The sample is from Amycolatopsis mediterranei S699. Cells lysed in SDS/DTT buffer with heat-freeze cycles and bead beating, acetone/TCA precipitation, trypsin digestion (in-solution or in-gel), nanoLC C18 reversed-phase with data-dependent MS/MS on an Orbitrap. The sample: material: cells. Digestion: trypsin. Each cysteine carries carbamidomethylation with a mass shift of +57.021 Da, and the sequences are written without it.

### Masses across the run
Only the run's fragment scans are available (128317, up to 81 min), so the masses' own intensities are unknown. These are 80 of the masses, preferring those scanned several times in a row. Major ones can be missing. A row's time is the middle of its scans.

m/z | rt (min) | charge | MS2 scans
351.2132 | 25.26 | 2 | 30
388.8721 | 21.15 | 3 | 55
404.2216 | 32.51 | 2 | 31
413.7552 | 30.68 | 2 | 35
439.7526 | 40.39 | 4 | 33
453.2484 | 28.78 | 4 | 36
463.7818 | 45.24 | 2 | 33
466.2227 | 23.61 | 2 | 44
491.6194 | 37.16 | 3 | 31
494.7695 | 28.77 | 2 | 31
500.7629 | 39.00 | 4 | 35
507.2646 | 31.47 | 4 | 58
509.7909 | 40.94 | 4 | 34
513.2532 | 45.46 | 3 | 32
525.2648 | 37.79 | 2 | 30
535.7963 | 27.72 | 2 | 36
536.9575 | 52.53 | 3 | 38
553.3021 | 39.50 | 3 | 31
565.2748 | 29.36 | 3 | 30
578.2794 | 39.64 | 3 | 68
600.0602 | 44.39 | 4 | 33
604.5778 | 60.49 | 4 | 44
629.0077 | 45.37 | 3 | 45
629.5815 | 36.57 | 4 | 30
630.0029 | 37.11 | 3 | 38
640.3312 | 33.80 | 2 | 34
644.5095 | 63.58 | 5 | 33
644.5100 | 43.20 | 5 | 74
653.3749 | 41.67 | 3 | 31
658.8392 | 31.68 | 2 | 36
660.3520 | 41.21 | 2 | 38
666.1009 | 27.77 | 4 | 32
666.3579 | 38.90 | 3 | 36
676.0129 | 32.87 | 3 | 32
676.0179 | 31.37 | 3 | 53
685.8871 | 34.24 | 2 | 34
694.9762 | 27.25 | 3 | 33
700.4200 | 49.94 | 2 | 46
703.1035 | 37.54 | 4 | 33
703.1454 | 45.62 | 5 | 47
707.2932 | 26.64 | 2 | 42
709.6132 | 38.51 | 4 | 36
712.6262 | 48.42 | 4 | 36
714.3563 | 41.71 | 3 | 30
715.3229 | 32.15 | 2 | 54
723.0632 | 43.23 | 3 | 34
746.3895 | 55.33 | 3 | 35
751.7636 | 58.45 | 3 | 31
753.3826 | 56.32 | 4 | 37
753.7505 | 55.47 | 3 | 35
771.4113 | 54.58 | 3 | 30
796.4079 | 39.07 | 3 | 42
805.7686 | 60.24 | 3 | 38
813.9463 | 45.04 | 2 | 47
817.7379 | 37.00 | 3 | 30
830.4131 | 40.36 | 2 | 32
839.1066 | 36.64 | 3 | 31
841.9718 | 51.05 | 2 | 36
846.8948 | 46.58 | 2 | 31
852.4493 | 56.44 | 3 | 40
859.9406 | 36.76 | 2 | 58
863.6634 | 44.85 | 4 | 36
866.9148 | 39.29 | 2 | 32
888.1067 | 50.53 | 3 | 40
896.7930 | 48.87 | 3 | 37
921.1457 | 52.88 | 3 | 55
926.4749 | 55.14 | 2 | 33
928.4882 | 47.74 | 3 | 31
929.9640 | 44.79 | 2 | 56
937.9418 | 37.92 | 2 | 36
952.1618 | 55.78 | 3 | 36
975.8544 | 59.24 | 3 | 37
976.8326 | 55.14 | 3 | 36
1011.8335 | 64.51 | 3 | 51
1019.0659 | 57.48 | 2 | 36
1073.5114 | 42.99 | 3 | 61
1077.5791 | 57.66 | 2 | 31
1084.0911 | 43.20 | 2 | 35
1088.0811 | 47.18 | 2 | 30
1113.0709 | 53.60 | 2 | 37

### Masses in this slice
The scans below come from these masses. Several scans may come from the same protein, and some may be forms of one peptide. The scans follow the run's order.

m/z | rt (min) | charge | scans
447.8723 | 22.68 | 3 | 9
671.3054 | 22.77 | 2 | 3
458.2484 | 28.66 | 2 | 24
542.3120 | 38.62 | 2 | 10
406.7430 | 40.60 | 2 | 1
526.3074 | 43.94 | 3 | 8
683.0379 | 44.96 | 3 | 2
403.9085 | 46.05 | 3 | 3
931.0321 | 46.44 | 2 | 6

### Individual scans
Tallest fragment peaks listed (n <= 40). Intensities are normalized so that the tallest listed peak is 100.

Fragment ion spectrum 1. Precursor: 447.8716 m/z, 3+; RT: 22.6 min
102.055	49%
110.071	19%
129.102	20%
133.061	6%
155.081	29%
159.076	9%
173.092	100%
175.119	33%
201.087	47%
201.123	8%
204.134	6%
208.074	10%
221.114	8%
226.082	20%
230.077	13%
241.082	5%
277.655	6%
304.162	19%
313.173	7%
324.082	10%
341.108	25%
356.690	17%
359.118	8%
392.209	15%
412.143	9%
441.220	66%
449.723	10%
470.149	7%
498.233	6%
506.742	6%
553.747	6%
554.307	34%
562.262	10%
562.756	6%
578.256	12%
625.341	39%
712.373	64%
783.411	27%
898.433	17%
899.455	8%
Assignments: immonium E (102.055); immonium H (110.071); int AS (159.076); a2 (173.092); y1 (175.119); b2 (201.087); y3(2+) (221.114); int ND (230.077); y4(2+) (277.655); y2 (304.162); y5(2+) (313.173); int END-H2O (341.108); y6(2+) (356.690); int END (359.118); y7(2+) (392.209); y3 (441.220); y8(2+) (449.723); y9-NH3(2+) (498.233); y9(2+) (506.742); y4 (554.307); y10-H2O(2+) (562.262); y10-NH3(2+) (562.756); y5 (625.341); y6 (712.373); y7 (783.411); y8 (898.433)
Peptide call: AEENDASAIHER (confidence 99%)
Source protein: RNA helicase (RAM_05630, A0A9R0NS15)

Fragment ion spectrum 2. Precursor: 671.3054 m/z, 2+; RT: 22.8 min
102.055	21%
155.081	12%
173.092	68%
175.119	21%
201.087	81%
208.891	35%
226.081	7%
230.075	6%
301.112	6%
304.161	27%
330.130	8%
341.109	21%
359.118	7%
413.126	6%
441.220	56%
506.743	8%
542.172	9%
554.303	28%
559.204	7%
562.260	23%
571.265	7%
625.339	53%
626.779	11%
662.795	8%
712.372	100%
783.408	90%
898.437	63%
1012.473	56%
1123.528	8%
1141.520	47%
Same neutral mass as scan 1, in a different charge state and at about the same time. The peaks in common include scan 1's y2, y3, y4, y5, y6, y7, y8 and y9(2+).
Assignments: immonium E (102.055); a2 (173.092); y1 (175.119); b2 (201.087); int ND (230.075); int NDA (301.112); y2 (304.161); b3 (330.130); int END-H2O (341.109); int END (359.118); y3 (441.220); y9(2+) (506.743); b5-NH3 (542.172); y4 (554.303); b5 (559.204); y10-H2O(2+) (562.260); y10(2+) (571.265); y5 (625.339); y11-H2O(2+) (626.779); precursor-NH3(2+) (662.795); y6 (712.372); y7 (783.408); y8 (898.437); y9 (1012.473); y10 (1141.520)
Peptide call: AEENDASAIHER (confidence 99%)
Source protein: RNA helicase (RAM_05630, A0A9R0NS15)

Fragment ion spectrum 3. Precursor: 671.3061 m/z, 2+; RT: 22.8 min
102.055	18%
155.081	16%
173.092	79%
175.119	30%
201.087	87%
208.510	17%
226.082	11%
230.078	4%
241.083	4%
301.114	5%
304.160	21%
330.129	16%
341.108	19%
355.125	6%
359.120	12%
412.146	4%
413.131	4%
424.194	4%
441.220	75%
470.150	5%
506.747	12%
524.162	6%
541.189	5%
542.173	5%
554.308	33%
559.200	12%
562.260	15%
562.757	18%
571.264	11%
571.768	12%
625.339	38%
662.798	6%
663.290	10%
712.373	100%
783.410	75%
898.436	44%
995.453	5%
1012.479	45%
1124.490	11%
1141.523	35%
Same precursor as scan 2 and at about the same time. Recurring here: scan 2's y5, y6, y7, y8, y9, y9(2+), y10 and y10(2+).
Assignments: immonium E (102.055); a2 (173.092); y1 (175.119); b2 (201.087); int ND (230.078); int NDA (301.114); y2 (304.160); b3 (330.129); int END-H2O (341.108); int END (359.120); y3-NH3 (424.194); y3 (441.220); y9(2+) (506.747); b5-H2O (541.189); b5-NH3 (542.173); y4 (554.308); b5 (559.200); y10-H2O(2+) (562.260); y10-NH3(2+) (562.757); y10(2+) (571.264); y10(2+) M+1 (571.768); y5 (625.339); precursor-NH3(2+) (662.798); y6 (712.373); y7 (783.410); y8 (898.436); y9-NH3 (995.453); y9 (1012.479); y10-NH3 (1124.490); y10 (1141.523)
Peptide call: AEENDASAIHER (confidence 99%)
Source protein: RNA helicase (RAM_05630, A0A9R0NS15)

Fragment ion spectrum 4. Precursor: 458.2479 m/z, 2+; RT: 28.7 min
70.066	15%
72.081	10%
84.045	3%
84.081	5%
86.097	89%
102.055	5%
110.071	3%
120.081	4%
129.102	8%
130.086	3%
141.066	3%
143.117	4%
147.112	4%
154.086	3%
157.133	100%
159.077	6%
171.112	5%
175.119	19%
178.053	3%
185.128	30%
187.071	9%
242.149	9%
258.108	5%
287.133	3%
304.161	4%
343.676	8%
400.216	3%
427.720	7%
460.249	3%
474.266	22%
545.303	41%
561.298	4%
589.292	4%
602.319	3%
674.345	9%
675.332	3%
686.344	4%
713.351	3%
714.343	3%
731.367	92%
Assignments: immonium E-H2O (84.045); immonium L/I (86.097); immonium E (102.055); int LG-CO (143.117); a2 (157.133); int GE-CO (159.077); int LG (171.112); y1 (175.119); b2 (185.128); int GE (187.071); b3 (242.149); int GEA (258.108); y2-NH3 (287.133); y2 (304.161); y3-NH3 (400.216); y4 (474.266); y5 (545.303); y6 (674.345); y7-H2O (713.351); y7-NH3 (714.343); y7 (731.367)
Peptide call: ALGEAGIER (confidence 99%)
Source protein: RNA helicase (RAM_05630, A0A9R0NS15)

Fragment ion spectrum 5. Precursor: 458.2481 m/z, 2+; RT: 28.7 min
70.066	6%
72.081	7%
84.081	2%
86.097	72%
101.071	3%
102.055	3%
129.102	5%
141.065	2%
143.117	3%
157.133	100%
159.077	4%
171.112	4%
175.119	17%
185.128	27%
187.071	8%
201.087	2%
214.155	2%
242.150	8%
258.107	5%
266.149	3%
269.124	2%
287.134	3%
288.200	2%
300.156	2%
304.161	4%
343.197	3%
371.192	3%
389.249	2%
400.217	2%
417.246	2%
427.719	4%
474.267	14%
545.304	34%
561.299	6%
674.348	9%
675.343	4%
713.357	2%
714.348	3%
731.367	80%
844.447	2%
Same precursor as scan 4 and at about the same time. Shared peaks include scan 4's b2, b3, y1, y2, y4, y5, y6 and y7.
Assignments: immonium L/I (86.097); immonium E (102.055); int LG-CO (143.117); a2 (157.133); int GE-CO (159.077); int LG (171.112); y1 (175.119); b2 (185.128); int GE (187.071); int EA (201.087); a3 (214.155); b3 (242.150); int GEA (258.107); y2-NH3 (287.134); int LGE (300.156); y2 (304.161); a4 (343.197); b4 (371.192); y3-NH3 (400.217); y3 (417.246); y4 (474.267); y5 (545.304); y6 (674.348); y7-H2O (713.357); y7-NH3 (714.348); y7 (731.367); y8 (844.447)
Peptide call: ALGEAGIER (confidence 99%)
Source protein: RNA helicase (RAM_05630, A0A9R0NS15)

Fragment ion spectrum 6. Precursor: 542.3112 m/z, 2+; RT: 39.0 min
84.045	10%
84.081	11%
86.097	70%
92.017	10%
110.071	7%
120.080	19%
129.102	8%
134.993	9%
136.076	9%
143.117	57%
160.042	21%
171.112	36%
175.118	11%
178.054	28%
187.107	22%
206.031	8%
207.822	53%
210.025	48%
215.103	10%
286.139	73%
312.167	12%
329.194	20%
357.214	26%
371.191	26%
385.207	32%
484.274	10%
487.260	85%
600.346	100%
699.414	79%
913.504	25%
Assignments: immonium L/I (86.097); a2 (143.117); b2 (171.112); y1 (175.118); int DV-CO (187.107); int DV (215.103); b3 (286.139); y3-NH3 (312.167); y3 (329.194); a4 (357.214); b4 (385.207); b5 (484.274); y5 (487.260); y6 (600.346); y7 (699.414); y9 (913.504)
Peptide call: GIDVVIGTPGR (confidence 99%)
Source protein: RNA helicase (RAM_05630, A0A9R0NS15)

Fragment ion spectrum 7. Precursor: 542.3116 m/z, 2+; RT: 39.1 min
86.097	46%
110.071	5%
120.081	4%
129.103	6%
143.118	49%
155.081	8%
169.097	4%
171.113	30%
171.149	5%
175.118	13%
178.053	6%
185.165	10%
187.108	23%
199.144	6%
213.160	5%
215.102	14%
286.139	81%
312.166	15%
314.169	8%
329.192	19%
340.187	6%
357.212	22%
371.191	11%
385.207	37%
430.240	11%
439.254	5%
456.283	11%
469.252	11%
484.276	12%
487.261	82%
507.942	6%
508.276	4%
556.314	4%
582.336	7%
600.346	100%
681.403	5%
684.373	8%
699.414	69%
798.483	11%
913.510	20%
The same precursor as scan 6 and at about the same time. Shared peaks include scan 6's b4, b5, y1, y3, y5, y6, y7 and y9.
Assignments: immonium L/I (86.097); a2 (143.118); int PG (155.081); b2 (171.113); int VV-CO (171.149); y1 (175.118); int VI-CO (185.165); int DV-CO (187.108); int VV (199.144); int VI (213.160); int DV (215.102); b3 (286.139); y3-NH3 (312.166); int DVV (314.169); y3 (329.192); a4 (357.212); b4 (385.207); y4 (430.240); a5 (456.283); y5-H2O (469.252); b5 (484.276); y5 (487.261); y6-H2O (582.336); y6 (600.346); y7-H2O (681.403); y7 (699.414); y8 (798.483); y9 (913.510)
Peptide call: GIDVVIGTPGR (confidence 99%)
Source protein: RNA helicase (RAM_05630, A0A9R0NS15)

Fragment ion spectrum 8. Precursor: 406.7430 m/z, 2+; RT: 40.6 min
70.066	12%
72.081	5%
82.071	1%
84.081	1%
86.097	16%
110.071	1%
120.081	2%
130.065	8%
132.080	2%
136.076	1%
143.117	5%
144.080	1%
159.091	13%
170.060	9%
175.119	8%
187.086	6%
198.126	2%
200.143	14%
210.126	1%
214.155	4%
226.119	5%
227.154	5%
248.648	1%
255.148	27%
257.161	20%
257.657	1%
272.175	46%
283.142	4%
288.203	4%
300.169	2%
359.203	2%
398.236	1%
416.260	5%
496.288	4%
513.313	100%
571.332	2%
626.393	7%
Assignments: immonium P (70.066); immonium L/I (86.097); immonium W (159.091); y1 (175.119); int GPA (226.119); y5-NH3(2+) (248.648); y5(2+) (257.161); a2 (272.175); y2 (288.203); b2 (300.169); y5-NH3 (496.288); y5 (513.313); y6 (626.393)
Peptide call: WIGPALR (confidence 90%)
Source protein: TetR family transcriptional regulator (RAM_08685, A0A9R0NTB1)

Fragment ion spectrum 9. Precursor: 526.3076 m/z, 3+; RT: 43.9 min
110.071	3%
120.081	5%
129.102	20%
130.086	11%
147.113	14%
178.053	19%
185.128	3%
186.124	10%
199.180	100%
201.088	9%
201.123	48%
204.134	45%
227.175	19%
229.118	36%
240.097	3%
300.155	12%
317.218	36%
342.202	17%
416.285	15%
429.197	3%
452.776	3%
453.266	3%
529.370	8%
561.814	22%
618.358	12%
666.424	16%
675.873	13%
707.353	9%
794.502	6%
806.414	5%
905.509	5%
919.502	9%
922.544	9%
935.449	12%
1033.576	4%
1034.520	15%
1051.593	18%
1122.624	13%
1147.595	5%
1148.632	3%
Assignments: immonium H (110.071); y1-H2O (129.102); y1-NH3 (130.086); y1 (147.113); int LA (185.128); y2-H2O (186.124); a2 (199.180); int AE (201.088); int LD-CO (201.123); y2 (204.134); b2 (227.175); int LD (229.118); int DLA (300.155); y3 (317.218); b3 (342.202); y4 (416.285); int DLAE (429.197); y8-NH3(2+) (453.266); y5 (529.370); y10(2+) (561.814); y11(2+) (618.358); y6 (666.424); y12(2+) (675.873); y8 (922.544); y9-H2O (1033.576); y9 (1051.593); y10 (1122.624)
Peptide call: LLDLAEQQHLVLGK (confidence 99%)
Source protein: RNA helicase (RAM_05630, A0A9R0NS15)

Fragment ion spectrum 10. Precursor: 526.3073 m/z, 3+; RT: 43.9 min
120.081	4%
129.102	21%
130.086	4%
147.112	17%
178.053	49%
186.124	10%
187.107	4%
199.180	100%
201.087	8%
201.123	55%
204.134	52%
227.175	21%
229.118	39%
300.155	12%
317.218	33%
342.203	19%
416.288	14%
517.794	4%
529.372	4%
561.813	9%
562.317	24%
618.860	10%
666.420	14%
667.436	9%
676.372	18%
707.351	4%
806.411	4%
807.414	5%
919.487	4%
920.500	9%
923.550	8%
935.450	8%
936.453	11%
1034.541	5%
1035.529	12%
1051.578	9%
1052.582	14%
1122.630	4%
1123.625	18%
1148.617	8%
Same precursor as scan 9 and at about the same time. Shared peaks include scan 9's y2, y3, y4, y5, y6, y9, y10 and y10(2+).
Assignments: y1-H2O (129.102); y1-NH3 (130.086); y1 (147.112); y2-H2O (186.124); y2-NH3 (187.107); a2 (199.180); int AE (201.087); int LD-CO (201.123); y2 (204.134); b2 (227.175); int LD (229.118); int DLA (300.155); y3 (317.218); b3 (342.203); y4 (416.288); y9-NH3(2+) (517.794); y5 (529.372); y10(2+) (561.813); y6 (666.420); y9 (1051.578); y10 (1122.630)
Peptide call: LLDLAEQQHLVLGK (confidence 99%)
Source protein: RNA helicase (RAM_05630, A0A9R0NS15)

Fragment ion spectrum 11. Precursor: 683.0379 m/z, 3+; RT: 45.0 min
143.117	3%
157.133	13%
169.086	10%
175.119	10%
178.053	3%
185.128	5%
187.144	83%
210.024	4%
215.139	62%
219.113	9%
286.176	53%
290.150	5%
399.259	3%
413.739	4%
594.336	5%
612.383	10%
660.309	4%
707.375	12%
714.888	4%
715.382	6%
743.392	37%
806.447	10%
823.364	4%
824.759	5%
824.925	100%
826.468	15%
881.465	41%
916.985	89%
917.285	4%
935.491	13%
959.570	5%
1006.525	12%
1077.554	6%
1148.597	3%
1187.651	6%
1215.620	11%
Assignments: int LA-CO (157.133); y1 (175.119); int LA (185.128); a2 (187.144); b2 (215.139); b3 (286.176); b4 (399.259); y7(2+) (413.739); y12(2+) (714.888); y13(2+) (743.392); y14(2+) (824.925); y15(2+) (881.465); y16(2+) (916.985)
Peptide call: TLAIYGGRPYEPQIEALR (confidence 90%)
Source protein: RNA helicase (RAM_05630, A0A9R0NS15)
Another precursor seems to contribute: FAAAAEVFAQSVR, charge 2, m/z 683.86; its peaks: b2 (219.113); b3 (290.150); y7 (806.447); y8 (935.491); y9 (1006.525); y11 (1148.597)

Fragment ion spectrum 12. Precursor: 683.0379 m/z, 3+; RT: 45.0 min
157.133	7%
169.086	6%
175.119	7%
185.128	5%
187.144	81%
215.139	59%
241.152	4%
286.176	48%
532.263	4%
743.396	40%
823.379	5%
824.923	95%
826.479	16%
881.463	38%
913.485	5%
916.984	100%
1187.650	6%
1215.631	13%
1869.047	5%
Same precursor as scan 11 and at about the same time. Recurring here: scan 11's b2, b3, y1, y13(2+), y14(2+), y15(2+) and y16(2+).
Assignments: int LA-CO (157.133); y1 (175.119); int LA (185.128); a2 (187.144); b2 (215.139); b3 (286.176); y13(2+) (743.396); y14(2+) (824.923); y7 (826.479); y15(2+) (881.463); y16(2+) (916.984); y10 (1215.631)
Peptide call: TLAIYGGRPYEPQIEALR (confidence 90%)
Source protein: RNA helicase (RAM_05630, A0A9R0NS15)

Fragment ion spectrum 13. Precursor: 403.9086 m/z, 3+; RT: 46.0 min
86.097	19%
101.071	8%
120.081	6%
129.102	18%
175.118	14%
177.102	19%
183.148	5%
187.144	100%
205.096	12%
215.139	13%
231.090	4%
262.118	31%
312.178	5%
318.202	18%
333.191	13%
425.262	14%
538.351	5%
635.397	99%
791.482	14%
Assignments: immonium L/I (86.097); immonium F (120.081); y1 (175.118); int GF-CO (177.102); a2 (187.144); int GF (205.096); b2 (215.139); int GFG (262.118); y2 (312.178); y5(2+) (318.202); y3 (425.262); y4 (538.351); y5 (635.397); y7 (791.482)
Peptide call: TLGFGVPLLHR (confidence 99%)
Source protein: RNA helicase (RAM_05630, A0A9R0NS15)

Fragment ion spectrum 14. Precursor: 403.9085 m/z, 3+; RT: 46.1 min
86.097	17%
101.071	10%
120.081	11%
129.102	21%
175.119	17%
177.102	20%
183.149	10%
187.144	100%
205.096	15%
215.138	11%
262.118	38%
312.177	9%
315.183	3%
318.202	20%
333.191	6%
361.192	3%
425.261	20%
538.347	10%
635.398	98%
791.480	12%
The same precursor as scan 13 and at about the same time. Recurring here: scan 13's b2, y1, y2, y3, y4, y5, y5(2+) and y7.
Assignments: immonium L/I (86.097); immonium F (120.081); y1 (175.119); int GF-CO (177.102); a2 (187.144); int GF (205.096); b2 (215.138); int GFG (262.118); y2 (312.177); y5(2+) (318.202); y3 (425.261); y4 (538.347); y5 (635.398); y7 (791.480)
Peptide call: TLGFGVPLLHR (confidence 99%)
Source protein: RNA helicase (RAM_05630, A0A9R0NS15)

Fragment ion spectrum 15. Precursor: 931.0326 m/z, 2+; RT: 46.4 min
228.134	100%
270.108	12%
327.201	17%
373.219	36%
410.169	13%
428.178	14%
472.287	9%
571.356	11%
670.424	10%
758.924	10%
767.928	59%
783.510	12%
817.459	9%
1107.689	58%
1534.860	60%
Assignments: b2 (228.134); int PGD (270.108); b3 (327.201); y3 (373.219); int PGDGT (428.178); y4 (472.287); y5 (571.356); y6 (670.424); y15-H2O(2+) (758.924); y15(2+) (767.928); y7 (783.510); y16(2+) (817.459); y10 (1107.689); y15 (1534.860)
Peptide call: VQVPGDGTPQVLVVVPTR (confidence 90%)
Source protein: RNA helicase (RAM_05630, A0A9R0NS15)

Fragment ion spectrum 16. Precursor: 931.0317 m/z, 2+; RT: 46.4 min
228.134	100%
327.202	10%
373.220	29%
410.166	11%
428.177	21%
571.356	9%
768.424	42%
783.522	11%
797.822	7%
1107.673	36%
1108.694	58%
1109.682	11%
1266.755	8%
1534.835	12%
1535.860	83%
The same precursor as scan 15 and at about the same time. Shared peaks include that scan's b2, b3, y3, y5, y7, y10 and y15.
Assignments: b2 (228.134); b3 (327.202); y3 (373.220); int PGDGT (428.177); y5 (571.356); y7 (783.522); y10 (1107.673); y15 (1534.835)
Peptide call: VQVPGDGTPQVLVVVPTR (confidence 90%)
Source protein: RNA helicase (RAM_05630, A0A9R0NS15)

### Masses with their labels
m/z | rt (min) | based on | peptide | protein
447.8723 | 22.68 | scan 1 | AEENDASAIHER | RNA helicase (A0A9R0NS15)
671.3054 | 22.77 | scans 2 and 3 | AEENDASAIHER | RNA helicase (A0A9R0NS15)
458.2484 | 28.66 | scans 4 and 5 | ALGEAGIER | RNA helicase (A0A9R0NS15)
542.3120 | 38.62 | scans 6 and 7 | GIDVVIGTPGR | RNA helicase (A0A9R0NS15)
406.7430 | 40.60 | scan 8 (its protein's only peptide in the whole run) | WIGPALR | TetR family transcriptional regulator (A0A9R0NTB1) (rests on one peptide)
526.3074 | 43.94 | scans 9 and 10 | LLDLAEQQHLVLGK | RNA helicase (A0A9R0NS15)
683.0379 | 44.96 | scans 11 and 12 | TLAIYGGRPYEPQIEALR | RNA helicase (A0A9R0NS15)
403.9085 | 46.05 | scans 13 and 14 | TLGFGVPLLHR | RNA helicase (A0A9R0NS15)
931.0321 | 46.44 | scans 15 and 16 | VQVPGDGTPQVLVVVPTR | RNA helicase (A0A9R0NS15)

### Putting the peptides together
- Scans 1, 2, 3, 4, 5, 6, 7, 9, 10, 11, 12, 13, 14, 15 and 16: 7 peptides of RNA helicase (RAM_05630, A0A9R0NS15). These scans cover residues 88-96, 125-153, 174-191, 193-217 and 278-289 of its 598 residues.